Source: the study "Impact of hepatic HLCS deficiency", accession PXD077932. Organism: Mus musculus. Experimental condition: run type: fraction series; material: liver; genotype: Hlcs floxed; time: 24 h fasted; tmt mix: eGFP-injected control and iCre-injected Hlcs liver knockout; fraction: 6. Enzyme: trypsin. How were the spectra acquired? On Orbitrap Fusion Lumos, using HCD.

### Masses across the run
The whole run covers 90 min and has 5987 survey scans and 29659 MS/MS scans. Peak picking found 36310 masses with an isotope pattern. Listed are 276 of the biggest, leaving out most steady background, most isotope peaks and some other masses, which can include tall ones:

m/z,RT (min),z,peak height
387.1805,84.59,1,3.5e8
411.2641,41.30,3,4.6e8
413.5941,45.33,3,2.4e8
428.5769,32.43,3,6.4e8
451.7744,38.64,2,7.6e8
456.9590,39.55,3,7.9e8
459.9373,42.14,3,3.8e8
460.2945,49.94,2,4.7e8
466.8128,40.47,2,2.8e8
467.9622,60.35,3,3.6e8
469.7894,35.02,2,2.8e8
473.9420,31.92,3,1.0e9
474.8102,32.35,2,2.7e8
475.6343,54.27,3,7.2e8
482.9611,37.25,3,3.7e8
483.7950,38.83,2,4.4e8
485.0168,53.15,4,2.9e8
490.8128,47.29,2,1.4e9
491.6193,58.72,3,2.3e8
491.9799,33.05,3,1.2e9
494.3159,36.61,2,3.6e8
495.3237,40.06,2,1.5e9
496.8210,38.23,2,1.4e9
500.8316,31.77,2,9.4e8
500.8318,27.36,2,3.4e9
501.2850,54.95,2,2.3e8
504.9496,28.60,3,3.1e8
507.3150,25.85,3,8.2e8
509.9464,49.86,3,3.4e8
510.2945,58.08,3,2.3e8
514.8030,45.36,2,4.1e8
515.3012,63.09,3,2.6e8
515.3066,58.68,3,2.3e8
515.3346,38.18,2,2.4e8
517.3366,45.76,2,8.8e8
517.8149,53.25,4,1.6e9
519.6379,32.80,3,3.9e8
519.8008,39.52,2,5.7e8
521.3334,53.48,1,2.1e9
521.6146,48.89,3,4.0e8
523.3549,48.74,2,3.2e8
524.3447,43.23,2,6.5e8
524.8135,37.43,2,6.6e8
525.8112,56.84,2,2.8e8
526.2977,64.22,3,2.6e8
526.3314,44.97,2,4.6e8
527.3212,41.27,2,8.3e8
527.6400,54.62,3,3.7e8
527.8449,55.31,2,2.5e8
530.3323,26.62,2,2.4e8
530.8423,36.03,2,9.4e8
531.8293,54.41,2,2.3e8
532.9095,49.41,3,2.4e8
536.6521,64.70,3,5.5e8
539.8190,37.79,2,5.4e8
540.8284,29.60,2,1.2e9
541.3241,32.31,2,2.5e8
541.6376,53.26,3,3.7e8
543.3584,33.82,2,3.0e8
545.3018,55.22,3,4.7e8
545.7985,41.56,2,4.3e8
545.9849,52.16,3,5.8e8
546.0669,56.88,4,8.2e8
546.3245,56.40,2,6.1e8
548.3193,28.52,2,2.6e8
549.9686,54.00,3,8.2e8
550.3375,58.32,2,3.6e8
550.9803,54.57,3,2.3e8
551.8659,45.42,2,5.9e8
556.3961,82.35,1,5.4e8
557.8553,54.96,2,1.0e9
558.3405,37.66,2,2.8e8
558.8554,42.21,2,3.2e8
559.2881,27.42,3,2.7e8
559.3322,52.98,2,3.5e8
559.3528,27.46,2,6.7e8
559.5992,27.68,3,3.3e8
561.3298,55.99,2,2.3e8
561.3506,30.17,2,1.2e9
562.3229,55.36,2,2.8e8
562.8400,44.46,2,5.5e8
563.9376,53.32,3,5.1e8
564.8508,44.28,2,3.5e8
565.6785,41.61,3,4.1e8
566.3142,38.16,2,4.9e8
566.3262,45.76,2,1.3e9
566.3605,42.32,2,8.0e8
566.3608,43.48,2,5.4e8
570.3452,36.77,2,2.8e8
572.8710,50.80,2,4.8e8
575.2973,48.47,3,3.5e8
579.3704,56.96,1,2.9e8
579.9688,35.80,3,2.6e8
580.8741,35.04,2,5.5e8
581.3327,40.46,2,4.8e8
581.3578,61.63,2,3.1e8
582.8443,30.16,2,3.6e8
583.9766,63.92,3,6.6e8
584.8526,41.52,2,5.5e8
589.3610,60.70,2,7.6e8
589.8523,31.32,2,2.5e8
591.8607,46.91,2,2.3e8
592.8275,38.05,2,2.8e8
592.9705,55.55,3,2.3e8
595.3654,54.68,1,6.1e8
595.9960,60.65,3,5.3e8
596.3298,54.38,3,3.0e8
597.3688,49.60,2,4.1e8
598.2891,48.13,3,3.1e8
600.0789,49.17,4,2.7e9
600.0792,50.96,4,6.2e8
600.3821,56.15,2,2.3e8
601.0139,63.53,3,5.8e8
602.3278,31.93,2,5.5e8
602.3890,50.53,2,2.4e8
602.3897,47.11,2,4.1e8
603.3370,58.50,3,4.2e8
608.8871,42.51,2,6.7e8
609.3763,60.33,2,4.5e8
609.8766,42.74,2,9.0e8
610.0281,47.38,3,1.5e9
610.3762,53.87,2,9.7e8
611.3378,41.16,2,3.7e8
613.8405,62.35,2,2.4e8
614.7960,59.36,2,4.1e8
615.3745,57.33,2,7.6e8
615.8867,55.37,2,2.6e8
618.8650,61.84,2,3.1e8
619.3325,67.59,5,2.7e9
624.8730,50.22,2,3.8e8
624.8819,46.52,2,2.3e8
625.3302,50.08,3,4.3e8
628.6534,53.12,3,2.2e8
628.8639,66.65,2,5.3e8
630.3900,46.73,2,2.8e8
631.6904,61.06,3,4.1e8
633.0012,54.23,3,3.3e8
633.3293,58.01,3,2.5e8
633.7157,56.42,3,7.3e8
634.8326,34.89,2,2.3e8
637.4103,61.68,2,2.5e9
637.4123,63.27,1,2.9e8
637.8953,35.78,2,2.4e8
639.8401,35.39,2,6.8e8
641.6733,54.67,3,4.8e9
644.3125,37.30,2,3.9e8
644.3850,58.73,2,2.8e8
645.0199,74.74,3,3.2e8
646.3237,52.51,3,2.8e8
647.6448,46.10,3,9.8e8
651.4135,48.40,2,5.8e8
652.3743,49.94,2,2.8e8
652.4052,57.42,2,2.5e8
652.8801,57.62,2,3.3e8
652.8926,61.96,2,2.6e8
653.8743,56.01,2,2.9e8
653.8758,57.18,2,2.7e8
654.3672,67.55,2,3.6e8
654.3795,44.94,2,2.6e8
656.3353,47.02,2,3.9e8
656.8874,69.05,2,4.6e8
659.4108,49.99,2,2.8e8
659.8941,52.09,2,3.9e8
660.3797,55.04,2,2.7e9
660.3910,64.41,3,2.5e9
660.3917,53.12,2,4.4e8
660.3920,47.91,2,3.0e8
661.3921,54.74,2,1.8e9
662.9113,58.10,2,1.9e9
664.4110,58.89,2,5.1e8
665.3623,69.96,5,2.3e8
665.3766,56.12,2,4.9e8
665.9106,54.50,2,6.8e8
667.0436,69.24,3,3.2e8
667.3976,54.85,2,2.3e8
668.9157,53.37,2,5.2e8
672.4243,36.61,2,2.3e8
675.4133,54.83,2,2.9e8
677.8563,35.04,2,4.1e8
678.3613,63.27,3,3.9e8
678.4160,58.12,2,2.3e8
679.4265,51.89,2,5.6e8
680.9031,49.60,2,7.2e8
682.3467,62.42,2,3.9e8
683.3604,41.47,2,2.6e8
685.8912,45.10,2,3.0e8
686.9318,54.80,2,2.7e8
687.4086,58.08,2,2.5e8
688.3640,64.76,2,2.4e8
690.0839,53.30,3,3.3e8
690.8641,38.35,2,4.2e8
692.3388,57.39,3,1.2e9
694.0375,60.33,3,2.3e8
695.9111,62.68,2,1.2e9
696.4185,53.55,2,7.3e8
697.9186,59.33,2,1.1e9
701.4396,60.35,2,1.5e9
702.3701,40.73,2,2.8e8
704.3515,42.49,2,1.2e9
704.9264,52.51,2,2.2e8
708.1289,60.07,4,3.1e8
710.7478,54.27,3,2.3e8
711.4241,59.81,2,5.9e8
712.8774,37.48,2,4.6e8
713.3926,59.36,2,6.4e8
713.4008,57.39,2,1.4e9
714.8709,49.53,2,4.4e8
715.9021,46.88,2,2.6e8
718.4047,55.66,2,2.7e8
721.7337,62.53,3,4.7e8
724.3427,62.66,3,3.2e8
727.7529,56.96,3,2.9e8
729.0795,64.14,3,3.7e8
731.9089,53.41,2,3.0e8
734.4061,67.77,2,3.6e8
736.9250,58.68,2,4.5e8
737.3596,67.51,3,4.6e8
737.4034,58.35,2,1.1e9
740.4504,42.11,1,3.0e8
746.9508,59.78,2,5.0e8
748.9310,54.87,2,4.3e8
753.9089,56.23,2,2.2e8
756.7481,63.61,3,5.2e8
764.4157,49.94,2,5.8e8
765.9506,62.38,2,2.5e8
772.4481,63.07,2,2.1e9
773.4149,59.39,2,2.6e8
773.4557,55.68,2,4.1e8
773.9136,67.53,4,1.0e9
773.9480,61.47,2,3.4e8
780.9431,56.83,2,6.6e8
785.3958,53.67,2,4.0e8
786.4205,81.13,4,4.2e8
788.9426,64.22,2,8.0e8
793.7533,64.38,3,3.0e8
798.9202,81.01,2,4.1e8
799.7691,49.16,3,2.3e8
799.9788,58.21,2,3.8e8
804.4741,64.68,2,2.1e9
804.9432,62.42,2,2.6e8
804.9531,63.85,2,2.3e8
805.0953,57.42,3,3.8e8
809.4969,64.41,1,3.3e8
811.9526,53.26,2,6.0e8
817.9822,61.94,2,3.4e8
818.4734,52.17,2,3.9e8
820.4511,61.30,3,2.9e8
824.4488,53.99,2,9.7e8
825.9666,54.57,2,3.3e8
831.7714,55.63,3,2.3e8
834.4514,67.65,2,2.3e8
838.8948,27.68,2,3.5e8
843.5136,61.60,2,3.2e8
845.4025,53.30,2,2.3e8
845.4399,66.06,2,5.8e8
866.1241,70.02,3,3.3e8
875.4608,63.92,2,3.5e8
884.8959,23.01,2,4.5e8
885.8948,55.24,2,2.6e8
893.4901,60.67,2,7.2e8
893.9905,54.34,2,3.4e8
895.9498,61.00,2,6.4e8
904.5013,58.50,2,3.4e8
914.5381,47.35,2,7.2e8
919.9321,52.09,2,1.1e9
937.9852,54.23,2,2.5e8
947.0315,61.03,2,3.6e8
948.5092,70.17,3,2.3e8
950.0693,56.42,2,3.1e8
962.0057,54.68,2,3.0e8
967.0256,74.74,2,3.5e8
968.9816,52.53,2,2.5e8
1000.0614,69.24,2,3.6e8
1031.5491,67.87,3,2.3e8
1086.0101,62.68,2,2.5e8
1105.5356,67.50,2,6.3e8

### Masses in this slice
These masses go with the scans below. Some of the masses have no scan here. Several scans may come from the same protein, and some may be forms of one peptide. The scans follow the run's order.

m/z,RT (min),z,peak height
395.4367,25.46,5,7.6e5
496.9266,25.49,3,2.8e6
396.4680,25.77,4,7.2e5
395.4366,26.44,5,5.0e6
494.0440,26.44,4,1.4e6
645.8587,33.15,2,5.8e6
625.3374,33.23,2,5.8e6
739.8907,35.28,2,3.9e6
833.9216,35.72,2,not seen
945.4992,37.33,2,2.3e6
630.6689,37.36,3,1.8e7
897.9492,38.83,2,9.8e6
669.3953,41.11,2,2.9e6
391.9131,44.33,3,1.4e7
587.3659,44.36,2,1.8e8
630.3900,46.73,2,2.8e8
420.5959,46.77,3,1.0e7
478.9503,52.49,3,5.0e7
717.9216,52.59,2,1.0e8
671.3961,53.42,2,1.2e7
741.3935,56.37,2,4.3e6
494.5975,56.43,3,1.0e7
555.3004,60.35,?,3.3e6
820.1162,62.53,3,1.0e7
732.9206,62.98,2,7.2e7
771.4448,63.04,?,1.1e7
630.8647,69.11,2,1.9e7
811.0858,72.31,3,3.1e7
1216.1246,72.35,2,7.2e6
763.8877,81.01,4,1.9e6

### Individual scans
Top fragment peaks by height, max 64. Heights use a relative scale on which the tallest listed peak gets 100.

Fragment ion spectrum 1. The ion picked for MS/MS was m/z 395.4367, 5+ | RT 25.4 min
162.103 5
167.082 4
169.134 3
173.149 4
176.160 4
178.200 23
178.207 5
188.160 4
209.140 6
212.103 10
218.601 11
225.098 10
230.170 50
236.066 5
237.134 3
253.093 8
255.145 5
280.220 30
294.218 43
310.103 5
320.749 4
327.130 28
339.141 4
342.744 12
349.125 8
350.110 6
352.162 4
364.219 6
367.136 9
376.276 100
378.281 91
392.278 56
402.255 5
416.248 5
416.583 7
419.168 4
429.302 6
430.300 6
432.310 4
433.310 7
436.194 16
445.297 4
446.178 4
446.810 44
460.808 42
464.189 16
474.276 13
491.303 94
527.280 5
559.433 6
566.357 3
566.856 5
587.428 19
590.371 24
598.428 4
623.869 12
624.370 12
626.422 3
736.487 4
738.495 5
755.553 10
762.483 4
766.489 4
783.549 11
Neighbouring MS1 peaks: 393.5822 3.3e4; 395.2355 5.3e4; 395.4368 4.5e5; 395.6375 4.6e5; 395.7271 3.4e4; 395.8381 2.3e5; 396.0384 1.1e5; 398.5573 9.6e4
Assigned peaks:
376.276 → y1 +K(+229.16)
491.303 → y2 +N(+0.98)
590.371 → y3 +V
364.219 → y4^2 +H
527.280 → y7^2 +PND
587.428 → b1 +(+229.16)-K(+229.16)
294.218 → b1^2
342.744 → b2^2 +P
783.549 → b3 +V
392.278 → b3^2
460.808 → b4^2 +H
566.357 → b6^2 +PN
623.869 → b7^2 +D
416.248 → b7^3
474.276 → y2-NH3
559.433 → a1
755.553 → a3
209.140 → internal VH-CO
212.103 → internal PN
225.098 → internal DH-CO
237.134 → internal VH
253.093 → internal DH
327.130 → internal PND
352.162 → internal DHV
367.136 → internal NDH
464.189 → internal HPND
230.170 → whole tag
416.583 → b7^3 13C
566.856 → b6^2 13C
624.370 → b7^2 13C
Candidates:
1) (+229.16)-K(+229.16)PVHPNDHVN(+0.98)K(+229.16) (prob. 99%)

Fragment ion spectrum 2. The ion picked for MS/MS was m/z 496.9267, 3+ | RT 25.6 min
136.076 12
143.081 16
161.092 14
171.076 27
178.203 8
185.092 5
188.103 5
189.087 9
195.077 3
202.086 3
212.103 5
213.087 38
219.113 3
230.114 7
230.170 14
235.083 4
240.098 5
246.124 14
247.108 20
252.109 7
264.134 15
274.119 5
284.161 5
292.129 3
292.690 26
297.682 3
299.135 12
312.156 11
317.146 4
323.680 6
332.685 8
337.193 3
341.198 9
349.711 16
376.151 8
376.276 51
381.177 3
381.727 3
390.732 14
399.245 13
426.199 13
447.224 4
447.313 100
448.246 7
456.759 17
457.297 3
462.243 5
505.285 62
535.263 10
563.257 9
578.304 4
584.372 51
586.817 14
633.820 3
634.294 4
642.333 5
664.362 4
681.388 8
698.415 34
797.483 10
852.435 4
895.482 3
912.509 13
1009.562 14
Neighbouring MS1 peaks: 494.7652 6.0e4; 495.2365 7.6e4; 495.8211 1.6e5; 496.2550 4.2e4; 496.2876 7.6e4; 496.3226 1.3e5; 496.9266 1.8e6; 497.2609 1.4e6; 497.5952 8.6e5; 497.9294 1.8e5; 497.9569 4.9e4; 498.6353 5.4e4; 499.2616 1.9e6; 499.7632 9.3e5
Assigned peaks: -
Candidates: no confident match

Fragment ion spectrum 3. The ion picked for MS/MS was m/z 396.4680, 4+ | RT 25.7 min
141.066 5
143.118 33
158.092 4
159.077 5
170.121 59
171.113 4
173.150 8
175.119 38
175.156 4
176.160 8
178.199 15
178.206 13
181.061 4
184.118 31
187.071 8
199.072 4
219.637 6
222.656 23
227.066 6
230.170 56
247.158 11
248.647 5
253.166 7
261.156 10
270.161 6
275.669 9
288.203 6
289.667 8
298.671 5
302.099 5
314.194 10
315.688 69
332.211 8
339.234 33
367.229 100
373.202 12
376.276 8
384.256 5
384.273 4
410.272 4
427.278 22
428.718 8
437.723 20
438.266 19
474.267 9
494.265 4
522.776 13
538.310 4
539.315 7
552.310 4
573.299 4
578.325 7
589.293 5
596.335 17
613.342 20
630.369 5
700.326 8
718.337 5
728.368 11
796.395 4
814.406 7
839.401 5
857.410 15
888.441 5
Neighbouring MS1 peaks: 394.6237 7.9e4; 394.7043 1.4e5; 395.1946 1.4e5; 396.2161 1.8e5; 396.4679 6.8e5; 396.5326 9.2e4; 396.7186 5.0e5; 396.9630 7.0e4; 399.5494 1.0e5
Assigned peaks:
175.119 → y1 +R
222.656 → y3^2 +LR
630.369 → y5 +GE
315.688 → y5^2
373.202 → y6^2 +D
437.723 → y7^2 +E
494.265 → y8^2 +I
522.776 → y9^2 +G
573.299 → y10^2 +T
367.229 → b1 +(+229.16)-H
184.118 → b1^2
438.266 → b2 +A
219.637 → b2^2
539.315 → b3 +T
270.161 → b3^2
596.335 → b4 +G
298.671 → b4^2
158.092 → y1-NH3
314.194 → y2-NH3
427.278 → y3-NH3
613.342 → y5-NH3
728.368 → y6-NH3
857.410 → y7-NH3
428.718 → y7-H2O^2
261.156 → b3-H2O^2
578.325 → b4-H2O
289.667 → b4-H2O^2
339.234 → a1
410.272 → a2
141.066 → internal TG-H2O
143.118 → internal GI-CO
159.077 → internal TG
171.113 → internal GI
187.071 → internal GE
302.099 → internal EDG
230.170 → whole tag
Candidates:
1) (+229.16)-HATGIEDGELRR (prob. 99%)

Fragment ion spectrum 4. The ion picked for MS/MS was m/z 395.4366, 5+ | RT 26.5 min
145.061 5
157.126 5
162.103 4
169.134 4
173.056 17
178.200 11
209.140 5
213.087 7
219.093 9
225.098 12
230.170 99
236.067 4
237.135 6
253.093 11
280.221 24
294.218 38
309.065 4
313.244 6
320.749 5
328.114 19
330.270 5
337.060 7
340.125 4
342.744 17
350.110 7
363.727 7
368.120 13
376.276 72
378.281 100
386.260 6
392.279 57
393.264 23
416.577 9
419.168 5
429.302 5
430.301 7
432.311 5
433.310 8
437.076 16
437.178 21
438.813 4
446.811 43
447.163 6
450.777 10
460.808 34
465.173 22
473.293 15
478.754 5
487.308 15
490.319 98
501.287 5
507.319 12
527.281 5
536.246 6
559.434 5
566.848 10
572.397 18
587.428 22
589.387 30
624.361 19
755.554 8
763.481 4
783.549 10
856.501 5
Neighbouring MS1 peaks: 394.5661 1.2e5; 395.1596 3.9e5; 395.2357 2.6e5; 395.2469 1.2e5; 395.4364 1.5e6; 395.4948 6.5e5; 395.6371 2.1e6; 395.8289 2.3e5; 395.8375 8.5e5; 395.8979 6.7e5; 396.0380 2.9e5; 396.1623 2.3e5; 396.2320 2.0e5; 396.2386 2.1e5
Same precursor as scan 1. A modification may sit on another residue here, which would move the fragments between the two sites. Shared peaks include that scan's b1, b1^2, b2^2, b3, b3^2, b4^2, y1 and y7^2.
Assigned peaks:
376.276 → y1 +K(+229.16)
490.319 → y2 +N
589.387 → y3 +V
363.727 → y4^2 +H
478.754 → y6^2 +N(+0.98)D
527.281 → y7^2 +P
587.428 → b1 +(+229.16)-K(+229.16)
294.218 → b1^2
342.744 → b2^2 +P
783.549 → b3 +V
392.279 → b3^2
460.808 → b4^2 +H
566.848 → b6^2 +PN(+0.98)
624.361 → b7^2 +D
416.577 → b7^3
473.293 → y2-NH3
559.434 → a1
755.554 → a3
209.140 → internal VH-CO
213.087 → internal PN(+0.98)
225.098 → internal DH-CO
237.135 → internal VH
253.093 → internal DH
328.114 → internal PN(+0.98)D
368.120 → internal N(+0.98)DH
465.173 → internal HPN(+0.98)D
230.170 → whole tag
Candidates:
1) (+229.16)-K(+229.16)PVHPN(+0.98)DHVNK(+229.16) (prob. 98%)

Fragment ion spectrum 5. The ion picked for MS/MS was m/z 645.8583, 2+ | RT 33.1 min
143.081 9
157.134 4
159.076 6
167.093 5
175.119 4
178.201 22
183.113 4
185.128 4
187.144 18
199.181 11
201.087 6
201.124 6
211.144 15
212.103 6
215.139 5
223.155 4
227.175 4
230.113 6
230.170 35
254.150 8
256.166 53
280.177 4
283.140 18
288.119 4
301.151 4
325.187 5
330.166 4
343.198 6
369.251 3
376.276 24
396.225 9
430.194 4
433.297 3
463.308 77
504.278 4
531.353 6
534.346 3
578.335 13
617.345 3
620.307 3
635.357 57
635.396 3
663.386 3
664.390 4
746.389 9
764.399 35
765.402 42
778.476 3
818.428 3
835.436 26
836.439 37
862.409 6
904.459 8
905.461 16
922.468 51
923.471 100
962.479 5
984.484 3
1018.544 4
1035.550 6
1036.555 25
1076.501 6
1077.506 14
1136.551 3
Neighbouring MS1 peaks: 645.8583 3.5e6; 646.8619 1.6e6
Assigned peaks:
376.276 → y1 +K(+229.16)
463.308 → y2 +S
578.335 → y3 +D
635.357 → y4 +G
764.399 → y5 +E
835.436 → y6 +A
922.468 → y7 +S
1035.550 → y8 +I
143.081 → b2 +AA
256.166 → b3 +I
369.251 → b4 +I
617.345 → y4-H2O
746.389 → y5-H2O
904.459 → y7-H2O
157.134 → internal AI-CO
159.076 → internal SA
183.113 → internal IS-H2O
185.128 → internal AI
199.181 → internal II-CO
201.087 → internal AE
201.124 → internal IS
227.175 → internal II
288.119 → internal SAE
230.170 → whole tag
Candidates:
1) AAIISAEGDSK(+229.16) (prob. 99%)

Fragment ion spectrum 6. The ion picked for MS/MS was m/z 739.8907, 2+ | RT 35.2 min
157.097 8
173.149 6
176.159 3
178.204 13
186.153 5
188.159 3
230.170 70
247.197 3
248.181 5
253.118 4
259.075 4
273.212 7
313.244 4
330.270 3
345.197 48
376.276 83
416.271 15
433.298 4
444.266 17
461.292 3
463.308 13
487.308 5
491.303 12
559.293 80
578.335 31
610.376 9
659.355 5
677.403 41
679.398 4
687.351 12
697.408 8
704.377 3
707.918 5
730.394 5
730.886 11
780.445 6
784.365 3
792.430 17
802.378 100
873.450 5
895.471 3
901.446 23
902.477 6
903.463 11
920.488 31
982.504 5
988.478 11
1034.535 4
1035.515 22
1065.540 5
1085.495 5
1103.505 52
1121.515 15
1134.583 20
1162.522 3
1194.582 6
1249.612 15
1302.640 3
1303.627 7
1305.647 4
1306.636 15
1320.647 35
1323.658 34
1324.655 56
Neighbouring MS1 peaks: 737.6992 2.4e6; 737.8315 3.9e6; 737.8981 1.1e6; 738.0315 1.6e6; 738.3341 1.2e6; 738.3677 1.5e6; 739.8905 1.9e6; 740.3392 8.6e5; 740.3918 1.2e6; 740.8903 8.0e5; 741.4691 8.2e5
Assigned peaks:
376.276 → y1 +K(+229.16)
491.303 → y2 +D
578.335 → y3 +S
677.403 → y4 +V
792.430 → y5 +D
920.488 → y6 +Q
1035.515 → y7 +D
1134.583 → y8 +V
345.197 → b1 +(+229.16)-D
444.266 → b2 +V
559.293 → b3 +D
687.351 → b4 +Q
802.378 → b5 +D
901.446 → b6 +V
988.478 → b7 +S
1103.505 → b8 +D
902.477 → y6-H2O
903.463 → y6-NH3
784.365 → b5-H2O
1085.495 → b8-H2O
416.271 → a2
659.355 → a4
873.450 → a6
730.886 → parent-H2O^2
230.170 → whole tag
Candidates:
1) (+229.16)-DVDQDVSDK(+229.16) (prob. 99%)

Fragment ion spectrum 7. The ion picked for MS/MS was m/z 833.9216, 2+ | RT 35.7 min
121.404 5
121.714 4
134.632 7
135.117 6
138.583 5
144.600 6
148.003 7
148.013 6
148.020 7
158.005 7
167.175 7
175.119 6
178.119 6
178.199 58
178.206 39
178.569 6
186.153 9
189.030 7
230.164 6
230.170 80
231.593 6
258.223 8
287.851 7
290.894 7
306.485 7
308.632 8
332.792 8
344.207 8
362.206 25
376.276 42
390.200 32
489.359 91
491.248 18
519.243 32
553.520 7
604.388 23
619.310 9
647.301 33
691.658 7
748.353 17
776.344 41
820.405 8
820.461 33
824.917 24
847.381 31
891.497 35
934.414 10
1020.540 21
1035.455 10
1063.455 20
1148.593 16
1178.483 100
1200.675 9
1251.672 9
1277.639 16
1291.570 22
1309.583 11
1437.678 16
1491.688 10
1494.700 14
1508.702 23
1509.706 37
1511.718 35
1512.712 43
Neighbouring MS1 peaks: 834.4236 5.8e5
Assigned peaks:
376.276 → y1 +K(+229.16)
489.359 → y2 +L
604.388 → y3 +D
820.461 → y5 +SE
891.497 → y6 +A
1020.540 → y7 +E
1148.593 → y8 +Q
1277.639 → y9 +E
390.200 → b1 +(+229.16)-C(+57.02)
519.243 → b2 +E
647.301 → b3 +Q
776.344 → b4 +E
847.381 → b5 +A
934.414 → b6 +S
1063.455 → b7 +E
1178.483 → b8 +D
1291.570 → b9 +L
362.206 → a1
491.248 → a2
619.310 → a3
748.353 → a4
1035.455 → a7
824.917 → parent-H2O^2
230.170 → whole tag
Candidates:
1) (+229.16)-C(+57.02)EQEASEDLK(+229.16) (prob. 99%)

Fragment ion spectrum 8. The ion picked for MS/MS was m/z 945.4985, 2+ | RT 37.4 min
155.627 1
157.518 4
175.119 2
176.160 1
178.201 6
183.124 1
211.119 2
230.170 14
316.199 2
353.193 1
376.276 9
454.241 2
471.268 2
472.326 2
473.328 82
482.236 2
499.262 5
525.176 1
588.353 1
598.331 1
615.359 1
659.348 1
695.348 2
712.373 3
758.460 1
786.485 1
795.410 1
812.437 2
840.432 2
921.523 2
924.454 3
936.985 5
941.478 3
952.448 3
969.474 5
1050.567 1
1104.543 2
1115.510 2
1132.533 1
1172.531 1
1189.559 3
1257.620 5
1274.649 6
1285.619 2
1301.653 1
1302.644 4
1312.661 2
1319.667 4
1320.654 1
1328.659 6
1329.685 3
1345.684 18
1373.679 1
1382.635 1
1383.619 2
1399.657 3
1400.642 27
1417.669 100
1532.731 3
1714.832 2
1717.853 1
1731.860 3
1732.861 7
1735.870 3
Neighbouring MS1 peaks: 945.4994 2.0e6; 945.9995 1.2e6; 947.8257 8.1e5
Assigned peaks:
376.276 → y1 +K(+229.16)
473.328 → y2 +P
588.353 → y3 +D
758.460 → y5 +GL
921.523 → y6 +Y
1050.567 → y7 +E
499.262 → b5
598.331 → b6 +V
712.373 → b7 +N
840.432 → b8 +Q
969.474 → b9 +E
1132.533 → b10 +Y
1189.559 → b11 +G
1302.644 → b12 +L
1417.669 → b13 +D
1274.649 → y9-H2O
211.119 → b2-NH3
353.193 → b4-NH3
482.236 → b5-NH3
695.348 → b7-NH3
952.448 → b9-NH3
1115.510 → b10-NH3
1172.531 → b11-NH3
1285.619 → b12-NH3
1399.657 → b13-H2O
1400.642 → b13-NH3
471.268 → a5
812.437 → a8
941.478 → a9
1104.543 → a10
936.985 → parent-NH3^2
230.170 → whole tag
Candidates:
1) RAAAEVNQEYGLDPK(+229.16) (prob. 99%)

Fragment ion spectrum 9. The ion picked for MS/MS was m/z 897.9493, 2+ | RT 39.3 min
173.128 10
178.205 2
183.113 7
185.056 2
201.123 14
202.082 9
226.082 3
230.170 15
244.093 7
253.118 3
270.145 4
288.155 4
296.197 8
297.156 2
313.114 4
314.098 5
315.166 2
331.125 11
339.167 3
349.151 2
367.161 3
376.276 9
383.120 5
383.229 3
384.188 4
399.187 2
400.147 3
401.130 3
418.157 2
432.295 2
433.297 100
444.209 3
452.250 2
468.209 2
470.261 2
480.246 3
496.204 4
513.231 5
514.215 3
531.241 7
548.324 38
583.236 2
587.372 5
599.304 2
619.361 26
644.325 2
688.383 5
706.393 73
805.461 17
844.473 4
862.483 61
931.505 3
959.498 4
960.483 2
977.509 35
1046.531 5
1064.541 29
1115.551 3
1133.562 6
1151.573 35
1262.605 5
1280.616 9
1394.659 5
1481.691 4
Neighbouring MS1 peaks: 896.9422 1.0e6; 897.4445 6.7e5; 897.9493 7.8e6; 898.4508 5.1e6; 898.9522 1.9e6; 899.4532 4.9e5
Assigned peaks: -
Candidates: no peptide assigned

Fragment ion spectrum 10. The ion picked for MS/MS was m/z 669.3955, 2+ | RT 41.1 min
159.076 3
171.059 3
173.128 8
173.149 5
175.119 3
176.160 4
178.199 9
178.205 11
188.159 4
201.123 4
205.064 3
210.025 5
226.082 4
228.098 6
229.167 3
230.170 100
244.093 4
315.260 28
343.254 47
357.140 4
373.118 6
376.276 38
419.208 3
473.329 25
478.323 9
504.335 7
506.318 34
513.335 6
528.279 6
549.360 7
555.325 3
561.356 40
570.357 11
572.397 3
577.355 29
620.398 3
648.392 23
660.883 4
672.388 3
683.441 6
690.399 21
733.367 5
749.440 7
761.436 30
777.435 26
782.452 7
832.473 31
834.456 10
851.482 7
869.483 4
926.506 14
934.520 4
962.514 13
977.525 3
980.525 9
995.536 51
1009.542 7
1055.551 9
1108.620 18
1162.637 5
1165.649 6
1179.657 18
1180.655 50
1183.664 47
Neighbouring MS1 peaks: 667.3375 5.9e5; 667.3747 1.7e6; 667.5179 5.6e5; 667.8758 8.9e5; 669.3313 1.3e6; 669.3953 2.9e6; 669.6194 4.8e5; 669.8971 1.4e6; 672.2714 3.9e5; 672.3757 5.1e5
Assigned peaks:
376.276 → y1 +K(+229.16)
504.335 → y2 +Q
561.356 → y3 +G
690.399 → y4 +E
761.436 → y5 +A
832.473 → y6 +A
995.536 → y7 +Y
343.254 → b1 +(+229.16)-L
506.318 → b2 +Y
577.355 → b3 +A
648.392 → b4 +A
777.435 → b5 +E
834.456 → b6 +G
962.514 → b7 +Q
672.388 → y4-H2O
977.525 → y7-H2O
315.260 → a1
478.323 → a2
549.360 → a3
620.398 → a4
749.440 → a5
934.520 → a7
660.883 → parent-NH3^2
230.170 → whole tag
Candidates:
1) (+229.16)-LYAAEGQK(+229.16) (prob. 99%)

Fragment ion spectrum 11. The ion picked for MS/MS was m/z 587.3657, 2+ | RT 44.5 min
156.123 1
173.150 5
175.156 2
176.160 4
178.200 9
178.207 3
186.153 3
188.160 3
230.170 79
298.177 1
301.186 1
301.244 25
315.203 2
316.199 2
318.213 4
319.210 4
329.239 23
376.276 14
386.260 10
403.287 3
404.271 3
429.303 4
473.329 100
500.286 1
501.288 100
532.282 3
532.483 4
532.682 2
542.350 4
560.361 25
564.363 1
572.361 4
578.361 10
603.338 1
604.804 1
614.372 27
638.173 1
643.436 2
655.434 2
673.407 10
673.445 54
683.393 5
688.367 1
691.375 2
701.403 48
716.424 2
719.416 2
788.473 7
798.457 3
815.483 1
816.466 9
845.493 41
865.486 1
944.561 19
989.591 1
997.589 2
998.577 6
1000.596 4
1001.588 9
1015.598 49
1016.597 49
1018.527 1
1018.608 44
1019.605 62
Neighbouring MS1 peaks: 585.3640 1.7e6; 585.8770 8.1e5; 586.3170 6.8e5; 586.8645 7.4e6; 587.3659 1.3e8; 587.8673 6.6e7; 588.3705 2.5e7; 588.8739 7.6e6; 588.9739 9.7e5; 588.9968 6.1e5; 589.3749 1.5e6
Assigned peaks:
376.276 → y1 +K(+229.16)
473.329 → y2 +P
560.361 → y3 +S
673.445 → y4 +L
788.473 → y5 +D
845.493 → y6 +G
329.239 → b1 +(+229.16)-V
386.260 → b2 +G
501.288 → b3 +D
614.372 → b4 +L
701.403 → b5 +S
798.457 → b6 +P
542.350 → y3-H2O
655.434 → y4-H2O
683.393 → b5-H2O
301.244 → a1
673.407 → a5
578.361 → parent-H2O^2
298.177 → internal LSP
230.170 → whole tag
Candidates:
1) (+229.16)-VGDLSPK(+229.16) (prob. 99%)

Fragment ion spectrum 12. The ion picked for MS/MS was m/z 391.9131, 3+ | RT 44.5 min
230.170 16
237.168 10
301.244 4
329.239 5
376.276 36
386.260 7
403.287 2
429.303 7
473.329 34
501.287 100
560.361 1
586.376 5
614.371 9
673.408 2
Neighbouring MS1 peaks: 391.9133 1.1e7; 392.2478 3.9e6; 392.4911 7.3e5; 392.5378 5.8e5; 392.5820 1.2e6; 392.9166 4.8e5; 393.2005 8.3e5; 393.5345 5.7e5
Same neutral mass as scan 11, in a different charge state and at about the same time. Shared peaks include scan 11's b1, b2, b3, b4, y1, y2 and y3.
Assigned peaks:
376.276 → y1 +K(+229.16)
473.329 → y2 +P
237.168 → y2^2
560.361 → y3 +S
329.239 → b1 +(+229.16)-V
386.260 → b2 +G
501.287 → b3 +D
614.371 → b4 +L
301.244 → a1
586.376 → a4
230.170 → whole tag
Candidates:
1) (+229.16)-VGDLSPK(+229.16) (prob. 99%)

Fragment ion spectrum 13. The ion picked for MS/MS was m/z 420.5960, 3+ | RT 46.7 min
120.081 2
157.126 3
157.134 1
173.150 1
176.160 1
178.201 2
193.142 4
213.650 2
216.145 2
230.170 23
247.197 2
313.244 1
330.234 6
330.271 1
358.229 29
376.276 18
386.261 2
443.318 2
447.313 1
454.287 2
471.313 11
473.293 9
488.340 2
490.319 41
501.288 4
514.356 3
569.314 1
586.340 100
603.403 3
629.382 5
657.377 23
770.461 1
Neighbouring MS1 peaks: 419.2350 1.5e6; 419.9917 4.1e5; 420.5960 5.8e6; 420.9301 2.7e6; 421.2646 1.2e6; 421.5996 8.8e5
Assigned peaks:
376.276 → y1 +K(+229.16)
490.319 → y2 +N
603.403 → y3 +L
358.229 → b1 +(+229.16)-Q
471.313 → b2 +L
586.340 → b3 +D
657.377 → b4 +A
770.461 → b5 +L
473.293 → y2-NH3
454.287 → b2-NH3
569.314 → b3-NH3
330.234 → a1
443.318 → a2
629.382 → a4
230.170 → whole tag
Candidates:
1) (+229.16)-QLDALNK(+229.16) (prob. 98%)

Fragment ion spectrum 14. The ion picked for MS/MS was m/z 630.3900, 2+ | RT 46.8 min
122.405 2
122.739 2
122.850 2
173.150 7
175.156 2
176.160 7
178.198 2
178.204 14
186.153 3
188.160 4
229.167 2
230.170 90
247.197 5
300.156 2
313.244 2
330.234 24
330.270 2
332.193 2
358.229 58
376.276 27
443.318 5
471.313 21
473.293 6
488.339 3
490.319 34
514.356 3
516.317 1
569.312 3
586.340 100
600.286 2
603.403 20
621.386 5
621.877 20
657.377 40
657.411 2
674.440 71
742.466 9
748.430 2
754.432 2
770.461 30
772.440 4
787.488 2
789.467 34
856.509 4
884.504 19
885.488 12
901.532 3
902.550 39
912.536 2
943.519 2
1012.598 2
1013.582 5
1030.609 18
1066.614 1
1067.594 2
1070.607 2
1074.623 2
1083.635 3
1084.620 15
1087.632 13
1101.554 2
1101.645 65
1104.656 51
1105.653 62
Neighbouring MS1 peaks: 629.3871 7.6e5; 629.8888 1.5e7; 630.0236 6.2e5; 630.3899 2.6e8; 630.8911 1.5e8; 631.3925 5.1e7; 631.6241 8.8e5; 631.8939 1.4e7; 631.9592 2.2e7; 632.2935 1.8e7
Same neutral mass as scan 13, in a different charge state and at about the same time. Shared peaks include that scan's b1, b2, b3, b4, b5, y1, y2 and y3.
Assigned peaks:
376.276 → y1 +K(+229.16)
490.319 → y2 +N
603.403 → y3 +L
674.440 → y4 +A
789.467 → y5 +D
902.550 → y6 +L
358.229 → b1 +(+229.16)-Q
471.313 → b2 +L
586.340 → b3 +D
657.377 → b4 +A
770.461 → b5 +L
884.504 → b6 +N
473.293 → y2-NH3
657.411 → y4-NH3
772.440 → y5-NH3
569.312 → b3-NH3
330.234 → a1
443.318 → a2
742.466 → a5
856.509 → a6
621.386 → parent-H2O^2
621.877 → parent-NH3^2
300.156 → internal LDA
230.170 → whole tag
Candidates:
1) (+229.16)-QLDALNK(+229.16) (prob. 98%)

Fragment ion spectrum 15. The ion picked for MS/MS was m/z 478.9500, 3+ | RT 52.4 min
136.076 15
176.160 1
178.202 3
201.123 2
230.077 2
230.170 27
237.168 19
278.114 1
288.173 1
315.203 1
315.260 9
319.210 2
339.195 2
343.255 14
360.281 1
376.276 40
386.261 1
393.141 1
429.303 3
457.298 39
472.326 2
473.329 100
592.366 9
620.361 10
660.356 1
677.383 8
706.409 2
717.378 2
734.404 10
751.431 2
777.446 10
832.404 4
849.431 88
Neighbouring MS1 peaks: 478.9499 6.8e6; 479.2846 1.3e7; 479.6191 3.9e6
Assigned peaks:
376.276 → y1 +K(+229.16)
473.329 → y2 +P
237.168 → y2^2
343.255 → b1 +(+229.16)-I
457.298 → b2 +N
620.361 → b3 +Y
677.383 → b4 +G
734.404 → b5 +G
849.431 → b6 +D
660.356 → b4-NH3
717.378 → b5-NH3
832.404 → b6-NH3
315.260 → a1
429.303 → a2
592.366 → a3
706.409 → a5
230.077 → internal GGD
278.114 → internal NY
393.141 → internal YGGD
136.076 → immonium Y
230.170 → whole tag
Candidates:
1) (+229.16)-INYGGDIPK(+229.16) (prob. 99%)

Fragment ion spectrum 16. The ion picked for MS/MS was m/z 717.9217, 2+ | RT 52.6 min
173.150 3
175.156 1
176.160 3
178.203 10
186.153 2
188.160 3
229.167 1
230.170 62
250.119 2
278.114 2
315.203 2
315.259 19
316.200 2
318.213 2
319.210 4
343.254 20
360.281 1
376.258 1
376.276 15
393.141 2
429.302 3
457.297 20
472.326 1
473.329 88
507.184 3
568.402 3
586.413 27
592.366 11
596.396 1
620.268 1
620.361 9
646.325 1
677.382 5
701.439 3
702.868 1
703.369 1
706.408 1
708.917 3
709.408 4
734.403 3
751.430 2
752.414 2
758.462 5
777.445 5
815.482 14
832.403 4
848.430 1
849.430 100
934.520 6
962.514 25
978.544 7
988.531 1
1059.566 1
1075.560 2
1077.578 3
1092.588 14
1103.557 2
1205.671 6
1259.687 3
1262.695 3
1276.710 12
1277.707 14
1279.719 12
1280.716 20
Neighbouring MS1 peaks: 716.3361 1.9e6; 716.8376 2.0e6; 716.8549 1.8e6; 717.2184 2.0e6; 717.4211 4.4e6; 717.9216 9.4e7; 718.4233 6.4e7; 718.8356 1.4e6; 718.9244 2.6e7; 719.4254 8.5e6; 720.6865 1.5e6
Same neutral mass as scan 15, in a different charge state and at about the same time. Recurring here: that scan's b1, b2, b3, b4, b5, b6, y1 and y2.
Assigned peaks:
376.276 → y1 +K(+229.16)
473.329 → y2 +P
586.413 → y3 +I
701.439 → y4 +D
758.462 → y5 +G
815.482 → y6 +G
978.544 → y7 +Y
1092.588 → y8 +N
343.254 → b1 +(+229.16)-I
457.297 → b2 +N
620.361 → b3 +Y
677.382 → b4 +G
734.403 → b5 +G
849.430 → b6 +D
962.514 → b7 +I
1059.566 → b8 +P
568.402 → y3-H2O
1075.560 → y8-NH3
832.403 → b6-NH3
315.259 → a1
429.302 → a2
592.366 → a3
706.408 → a5
934.520 → a7
708.917 → parent-H2O^2
709.408 → parent-NH3^2
250.119 → internal NY-CO
278.114 → internal NY
393.141 → internal YGGD
230.170 → whole tag
Candidates:
1) (+229.16)-INYGGDIPK(+229.16) (prob. 99%)

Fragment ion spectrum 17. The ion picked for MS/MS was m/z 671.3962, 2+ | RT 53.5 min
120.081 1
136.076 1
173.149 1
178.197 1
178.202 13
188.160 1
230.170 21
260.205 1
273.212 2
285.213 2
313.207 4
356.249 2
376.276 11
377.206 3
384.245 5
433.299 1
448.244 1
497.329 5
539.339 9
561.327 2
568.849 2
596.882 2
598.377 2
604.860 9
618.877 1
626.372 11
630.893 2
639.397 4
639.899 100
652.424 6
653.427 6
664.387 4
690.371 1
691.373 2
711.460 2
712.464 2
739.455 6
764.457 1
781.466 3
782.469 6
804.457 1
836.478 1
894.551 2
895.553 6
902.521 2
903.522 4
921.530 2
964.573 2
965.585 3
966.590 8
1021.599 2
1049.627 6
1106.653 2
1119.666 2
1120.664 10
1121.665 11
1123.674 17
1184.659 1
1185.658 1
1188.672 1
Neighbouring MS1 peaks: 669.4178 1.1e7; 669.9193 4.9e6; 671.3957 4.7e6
Assigned peaks:
376.276 → y1 +K(+229.16)
539.339 → y2 +Y
652.424 → y3 +I
781.466 → y4 +E
894.551 → y5 +L
965.585 → y6 +A
377.206 → b1 +(+229.16)-M(+15.99)
448.244 → b2 +A
561.327 → b3 +L
690.371 → b4 +E
384.245 → b2-CH4SO
497.329 → b3-CH4SO
626.372 → b4-CH4SO
739.455 → b5-CH4SO
902.521 → b6-CH4SO
639.397 → parent-CH4SO^2
136.076 → immonium Y
230.170 → whole tag
Candidates:
1) (+229.16)-M(+15.99)ALEIYK(+229.16) (prob. 90%)

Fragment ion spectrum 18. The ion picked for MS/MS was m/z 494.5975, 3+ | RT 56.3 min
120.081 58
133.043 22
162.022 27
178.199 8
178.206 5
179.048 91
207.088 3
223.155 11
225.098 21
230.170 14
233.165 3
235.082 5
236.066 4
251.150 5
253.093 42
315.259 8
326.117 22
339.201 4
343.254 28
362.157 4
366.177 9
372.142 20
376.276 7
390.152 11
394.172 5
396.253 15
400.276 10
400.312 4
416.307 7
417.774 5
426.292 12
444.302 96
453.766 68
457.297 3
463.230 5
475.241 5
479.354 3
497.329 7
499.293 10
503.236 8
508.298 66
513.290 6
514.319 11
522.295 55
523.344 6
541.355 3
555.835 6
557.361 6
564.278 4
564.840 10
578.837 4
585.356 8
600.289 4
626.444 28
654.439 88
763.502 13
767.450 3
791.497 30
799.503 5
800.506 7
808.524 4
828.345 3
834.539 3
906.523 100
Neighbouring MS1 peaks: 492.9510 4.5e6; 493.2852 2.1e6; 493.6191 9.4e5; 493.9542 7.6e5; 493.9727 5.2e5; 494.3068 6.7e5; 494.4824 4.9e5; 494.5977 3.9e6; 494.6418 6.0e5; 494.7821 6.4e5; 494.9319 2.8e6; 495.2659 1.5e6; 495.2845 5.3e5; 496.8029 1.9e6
Assigned peaks:
179.048 → y1 +C(+57.02)
326.117 → y2 +F
828.345 → y6
343.254 → b1 +(+229.16)-L
444.302 → b2 +T
541.355 → b3 +P
654.439 → b4 +I
791.497 → b5 +H
396.253 → b5^2
906.523 → b6 +D
453.766 → b6^2
522.295 → b7^2 +H
578.837 → b8^2 +I
426.292 → b2-H2O
523.344 → b3-H2O
513.290 → b7-H2O^2
315.259 → a1
416.307 → a2
626.444 → a4
763.502 → a5
223.155 → internal IH-CO
225.098 → internal HD-CO
251.150 → internal IH
253.093 → internal HD
366.177 → internal IHD
390.152 → internal HDH
463.230 → internal PIHD
503.236 → internal IHDH
600.289 → internal PIHDH
120.081 → immonium F
133.043 → immonium C(cam)
230.170 → whole tag
Candidates:
1) (+229.16)-LTPIHDHIFC(+57.02) (prob. 99%)

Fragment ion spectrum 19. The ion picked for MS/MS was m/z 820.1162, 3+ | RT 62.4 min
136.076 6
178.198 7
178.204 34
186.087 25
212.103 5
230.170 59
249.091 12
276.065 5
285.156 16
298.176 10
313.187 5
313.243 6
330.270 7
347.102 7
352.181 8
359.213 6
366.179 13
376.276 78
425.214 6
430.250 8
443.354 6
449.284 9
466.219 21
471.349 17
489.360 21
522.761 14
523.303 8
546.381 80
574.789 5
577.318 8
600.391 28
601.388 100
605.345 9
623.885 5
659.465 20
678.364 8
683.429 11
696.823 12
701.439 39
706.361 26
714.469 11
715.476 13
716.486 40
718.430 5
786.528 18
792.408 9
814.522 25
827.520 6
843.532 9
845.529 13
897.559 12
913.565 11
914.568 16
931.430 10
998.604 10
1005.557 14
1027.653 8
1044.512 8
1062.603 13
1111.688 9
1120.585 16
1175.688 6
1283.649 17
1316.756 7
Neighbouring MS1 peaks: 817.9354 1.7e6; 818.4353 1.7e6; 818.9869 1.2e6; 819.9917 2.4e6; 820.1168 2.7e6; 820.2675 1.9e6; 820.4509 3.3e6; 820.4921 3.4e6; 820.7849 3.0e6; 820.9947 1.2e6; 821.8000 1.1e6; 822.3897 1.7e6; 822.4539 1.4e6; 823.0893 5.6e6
Assigned peaks:
376.276 → y1 +K(+229.16)
489.360 → y2 +L
546.381 → y3 +G
659.465 → y4 +L
716.486 → y5 +G
845.529 → y6 +E
1005.557 → y7 +C(+57.02)
1120.585 → y8 +D
1283.649 → y9 +Y
471.349 → b2 +K(+229.16)I
600.391 → b3 +E
701.439 → b4 +T
814.522 → b5 +I
1062.603 → b7 +TM(+15.99)
1175.688 → b8 +I
827.520 → y6-H2O
683.429 → b4-H2O
897.559 → b6-H2O
449.284 → b6-H2O^2
998.604 → b7-CH4SO
1111.688 → b8-CH4SO
330.270 → a1
443.354 → a2
786.528 → a5
249.091 → internal TM(+15.99)
276.065 → internal DC(+57.02)
347.102 → internal C(+57.02)EG
136.076 → immonium Y
230.170 → whole tag
Candidates:
1) K(+229.16)IETITM(+15.99)IYDC(+57.02)EGLGLK(+229.16) (prob. 98%)

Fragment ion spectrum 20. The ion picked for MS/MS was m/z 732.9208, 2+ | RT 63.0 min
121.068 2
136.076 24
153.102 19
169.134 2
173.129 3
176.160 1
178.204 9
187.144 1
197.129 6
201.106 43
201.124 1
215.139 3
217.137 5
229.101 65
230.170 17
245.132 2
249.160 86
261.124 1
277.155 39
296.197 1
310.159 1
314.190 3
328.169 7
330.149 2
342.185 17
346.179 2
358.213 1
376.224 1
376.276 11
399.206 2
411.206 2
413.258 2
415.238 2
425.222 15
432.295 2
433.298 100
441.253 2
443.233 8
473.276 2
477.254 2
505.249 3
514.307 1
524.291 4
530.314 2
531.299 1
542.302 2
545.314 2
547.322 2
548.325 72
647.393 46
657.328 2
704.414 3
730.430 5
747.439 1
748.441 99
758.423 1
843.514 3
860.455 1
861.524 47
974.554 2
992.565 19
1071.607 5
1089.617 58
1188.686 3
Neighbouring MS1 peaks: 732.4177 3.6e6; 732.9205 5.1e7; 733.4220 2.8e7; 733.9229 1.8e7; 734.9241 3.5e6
Assigned peaks:
376.276 → y1 +K(+229.16)
433.298 → y2 +G
548.325 → y3 +D
647.393 → y4 +V
748.441 → y5 +T
861.524 → y6 +I
992.565 → y7 +M
1089.617 → y8 +P
545.314 → y8^2
1188.686 → y9 +V
277.155 → b2 +YI
376.224 → b3 +V
473.276 → b4 +P
530.314 → y3-H2O
531.299 → y3-NH3
730.430 → y5-H2O
843.514 → y6-H2O
974.554 → y7-H2O
1071.607 → y8-H2O
358.213 → b3-H2O
249.160 → a2
169.134 → internal VP-CO
173.129 → internal TV-CO
187.144 → internal IT-CO
197.129 → internal VP
201.106 → internal PM-CO
201.124 → internal TV
215.139 → internal IT
217.137 → internal MI-CO
229.101 → internal PM
245.132 → internal MI
328.169 → internal VPM
342.185 → internal PMI
346.179 → internal MIT
441.253 → internal IVPM
443.233 → internal PMIT
542.302 → internal PMITV
657.328 → internal PMITVD
136.076 → immonium Y
230.170 → whole tag
Candidates:
1) YIVPMITVDGK(+229.16) (prob. 99%)

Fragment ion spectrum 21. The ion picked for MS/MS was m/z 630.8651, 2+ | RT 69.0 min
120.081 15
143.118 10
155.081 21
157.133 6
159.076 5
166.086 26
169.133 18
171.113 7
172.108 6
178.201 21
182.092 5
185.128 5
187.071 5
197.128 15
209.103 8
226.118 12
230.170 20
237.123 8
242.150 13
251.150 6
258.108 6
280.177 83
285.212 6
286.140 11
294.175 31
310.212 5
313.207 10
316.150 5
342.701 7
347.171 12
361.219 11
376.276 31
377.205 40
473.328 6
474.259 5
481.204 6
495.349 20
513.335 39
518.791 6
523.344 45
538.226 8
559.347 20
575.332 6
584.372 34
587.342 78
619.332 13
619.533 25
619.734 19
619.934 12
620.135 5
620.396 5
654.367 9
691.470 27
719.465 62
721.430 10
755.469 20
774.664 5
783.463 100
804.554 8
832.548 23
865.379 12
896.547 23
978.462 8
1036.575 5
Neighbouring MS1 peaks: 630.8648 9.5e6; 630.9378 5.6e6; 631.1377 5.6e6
Assigned peaks:
166.086 → y1 +F
237.123 → y2 +A
377.205 → b1 +(+229.16)-M(+15.99)
474.259 → b2 +P
587.342 → b3 +I
783.463 → b5 +PV
896.547 → b6 +I
347.171 → y3-H2O
523.344 → b3-CH4SO
620.396 → b4-CH4SO
719.465 → b5-CH4SO
832.548 → b6-CH4SO
559.347 → a3
755.469 → a5
310.212 → internal IPV
120.081 → immonium F
230.170 → whole tag
Candidates:
1) (+229.16)-M(+15.99)PIPVIQAF (prob. 99%)

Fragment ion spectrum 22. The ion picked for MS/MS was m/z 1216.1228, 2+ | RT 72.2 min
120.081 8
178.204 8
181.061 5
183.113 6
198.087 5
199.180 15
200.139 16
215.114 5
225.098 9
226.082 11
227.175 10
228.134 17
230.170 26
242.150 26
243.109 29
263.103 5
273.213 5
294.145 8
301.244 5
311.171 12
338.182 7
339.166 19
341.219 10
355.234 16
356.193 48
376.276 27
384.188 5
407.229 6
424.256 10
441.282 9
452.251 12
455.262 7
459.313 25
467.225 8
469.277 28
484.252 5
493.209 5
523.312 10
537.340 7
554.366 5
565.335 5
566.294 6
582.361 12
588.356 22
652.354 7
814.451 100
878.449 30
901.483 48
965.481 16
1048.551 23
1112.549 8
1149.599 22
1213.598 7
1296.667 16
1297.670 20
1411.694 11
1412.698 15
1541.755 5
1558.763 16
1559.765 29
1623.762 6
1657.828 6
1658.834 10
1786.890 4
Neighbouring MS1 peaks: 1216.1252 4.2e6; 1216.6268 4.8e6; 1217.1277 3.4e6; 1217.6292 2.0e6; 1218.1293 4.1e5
Assigned peaks:
376.276 → y1 +K(+229.16)
523.312 → y2 +M(+15.99)
652.354 → y3 +E
878.449 → y5 +PE
965.481 → y6 +S
1112.549 → y7 +F
1213.598 → y8 +T
227.175 → b2 +IL
355.234 → b3 +Q
469.277 → b4 +N
582.361 → b5 +I
459.313 → y2-CH4SO
588.356 → y3-CH4SO
814.451 → y5-CH4SO
901.483 → y6-CH4SO
1048.551 → y7-CH4SO
1149.599 → y8-CH4SO
1296.667 → y9-CH4SO
1411.694 → y10-CH4SO
1558.763 → y11-CH4SO
1657.828 → y12-CH4SO
452.251 → b4-NH3
565.335 → b5-NH3
199.180 → a2
441.282 → a4
554.366 → a5
341.219 → internal IQV
356.193 → internal LQN
455.262 → internal NIQV
484.252 → internal QNIQ
120.081 → immonium F
230.170 → whole tag
1297.670 → y9-CH4SO 13C
1412.698 → y10-CH4SO 13C
1559.765 → y11-CH4SO 13C
1658.834 → y12-CH4SO 13C
Candidates:
1) ILQNIQVFDFTFSPEEM(+15.99)K(+229.16) (prob. 99%)

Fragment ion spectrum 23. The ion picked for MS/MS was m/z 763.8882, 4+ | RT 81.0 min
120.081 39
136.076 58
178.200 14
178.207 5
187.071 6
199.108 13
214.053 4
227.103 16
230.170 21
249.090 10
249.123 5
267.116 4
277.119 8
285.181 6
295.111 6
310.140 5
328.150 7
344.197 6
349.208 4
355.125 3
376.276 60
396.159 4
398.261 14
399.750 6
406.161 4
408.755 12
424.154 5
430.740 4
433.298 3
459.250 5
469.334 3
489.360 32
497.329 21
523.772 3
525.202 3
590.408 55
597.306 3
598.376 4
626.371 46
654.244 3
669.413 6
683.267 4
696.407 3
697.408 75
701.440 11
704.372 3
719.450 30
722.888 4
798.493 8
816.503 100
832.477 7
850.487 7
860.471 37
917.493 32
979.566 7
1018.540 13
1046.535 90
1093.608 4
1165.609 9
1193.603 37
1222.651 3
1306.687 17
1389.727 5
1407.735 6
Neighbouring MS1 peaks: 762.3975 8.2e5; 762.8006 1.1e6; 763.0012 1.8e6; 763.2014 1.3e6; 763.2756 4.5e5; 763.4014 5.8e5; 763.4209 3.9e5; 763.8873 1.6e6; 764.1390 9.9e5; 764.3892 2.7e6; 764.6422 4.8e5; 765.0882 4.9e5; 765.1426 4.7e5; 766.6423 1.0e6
Assigned peaks:
376.276 → y1 +K(+229.16)
489.360 → y2 +L
590.408 → y3 +T
719.450 → y4 +E
816.503 → y5 +P
408.755 → y5^2
979.566 → y6 +Y
1093.608 → y7 +N
1222.651 → y8 +E
398.261 → b2 +(+229.16)-PA
497.329 → b3 +V
626.371 → b4 +E
697.408 → b5 +A
860.471 → b6 +Y
917.493 → b7 +G
1046.535 → b8 +E
1193.603 → b9 +F
1306.687 → b10 +L
1407.735 → b11 +T
701.440 → y4-H2O
798.493 → y5-H2O
399.750 → y5-H2O^2
1389.727 → b11-H2O
469.334 → a3
598.376 → a4
669.413 → a5
832.477 → a6
1018.540 → a8
1165.609 → a9
187.071 → internal GE
199.108 → internal PE-CO
227.103 → internal PE
249.090 → internal TM(+15.99)
249.123 → internal EF-CO
267.116 → internal M(+15.99)F-CO
277.119 → internal EF
295.111 → internal M(+15.99)F
310.140 → internal PET-H2O
328.150 → internal PET
396.159 → internal TM(+15.99)F
406.161 → internal FEE
424.154 → internal M(+15.99)FE
525.202 → internal TM(+15.99)FE
120.081 → immonium F
136.076 → immonium Y
230.170 → whole tag
Candidates:
1) (+229.16)-PAVEAYGEFLTM(+15.99)FEENYPETLK(+229.16) (prob. 99%)

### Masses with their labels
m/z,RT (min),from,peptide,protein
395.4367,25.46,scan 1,(+229.16)-K(+229.16)PVHPNDHVN(+0.98)K(+229.16),Fh
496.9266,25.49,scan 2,unknown,-
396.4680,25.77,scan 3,(+229.16)-HATGIEDGELRR,Cul4b
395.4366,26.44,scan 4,(+229.16)-K(+229.16)PVHPN(+0.98)DHVNK(+229.16),Fh
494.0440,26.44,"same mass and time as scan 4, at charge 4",(+229.16)-K(+229.16)PVHPN(+0.98)DHVNK(+229.16),Fh
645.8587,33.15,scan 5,AAIISAEGDSK(+229.16),Phb1
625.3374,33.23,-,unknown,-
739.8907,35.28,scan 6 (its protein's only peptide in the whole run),(+229.16)-DVDQDVSDK(+229.16),Htatsf1 (rests on one peptide)
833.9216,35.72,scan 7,(+229.16)-C(+57.02)EQEASEDLK(+229.16),C4bpa
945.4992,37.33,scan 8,RAAAEVNQEYGLDPK(+229.16),Fh
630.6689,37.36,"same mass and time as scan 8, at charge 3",RAAAEVNQEYGLDPK(+229.16),Fh
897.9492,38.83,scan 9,unknown,-
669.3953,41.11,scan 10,(+229.16)-LYAAEGQK(+229.16),Cul4b
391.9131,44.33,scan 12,(+229.16)-VGDLSPK(+229.16),Sec14l2
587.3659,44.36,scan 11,(+229.16)-VGDLSPK(+229.16),Sec14l2
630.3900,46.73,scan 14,(+229.16)-QLDALNK(+229.16),Akr1a1 (or a close relative)
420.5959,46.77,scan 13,(+229.16)-QLDALNK(+229.16),Akr1a1 (or a close relative)
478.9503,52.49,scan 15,(+229.16)-INYGGDIPK(+229.16),Sec14l2
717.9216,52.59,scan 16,(+229.16)-INYGGDIPK(+229.16),Sec14l2
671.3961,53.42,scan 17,(+229.16)-M(+15.99)ALEIYK(+229.16),C4bpa
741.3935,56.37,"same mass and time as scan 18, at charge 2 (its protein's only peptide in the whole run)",(+229.16)-LTPIHDHIFC(+57.02),Psmb6 (rests on one peptide)
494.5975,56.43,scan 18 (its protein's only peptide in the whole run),(+229.16)-LTPIHDHIFC(+57.02),Psmb6 (rests on one peptide)
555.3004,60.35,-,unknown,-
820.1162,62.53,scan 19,K(+229.16)IETITM(+15.99)IYDC(+57.02)EGLGLK(+229.16),Sec14l2
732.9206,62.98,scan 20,YIVPMITVDGK(+229.16),Akr1a1
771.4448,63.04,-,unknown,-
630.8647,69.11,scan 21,(+229.16)-M(+15.99)PIPVIQAF,Fh
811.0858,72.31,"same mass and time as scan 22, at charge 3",ILQNIQVFDFTFSPEEM(+15.99)K(+229.16),Akr1a1
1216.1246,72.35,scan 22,ILQNIQVFDFTFSPEEM(+15.99)K(+229.16),Akr1a1
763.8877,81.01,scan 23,(+229.16)-PAVEAYGEFLTM(+15.99)FEENYPETLK(+229.16),Sec14l2

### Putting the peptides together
- Scans 1, 4, 8 and 21: 3 peptides of Fumarate hydratase, mitochondrial (Fh, P97807). These scans cover residues 85-93, 98-112 and 170-180 of its 507 residues.
- Scans 3 and 10: 2 peptides of Cullin-4B (Cul4b, A2A432). These scans cover residues 453-460 and 826-837 of its 970 residues.
- Scans 7 and 17: 2 peptides of C4b-binding protein (C4bpa, P08607). These scans cover residues 413-422 and 442-448 of its 469 residues.
- Scans 11, 12, 15, 16, 19 and 23: 4 peptides of SEC14-like protein 2 (Sec14l2, Q99J08). These scans cover residues 5-11, 145-161, 166-187 and 258-266 of its 403 residues.
- Scans 13, 14, 20 and 22: 3 peptides of Aldo-keto reductase family 1 member A1 (Akr1a1, Q9JII6). These scans cover residues 270-294 and 298-308 of its 325 residues. 1 of the peptides could also come from a close relative.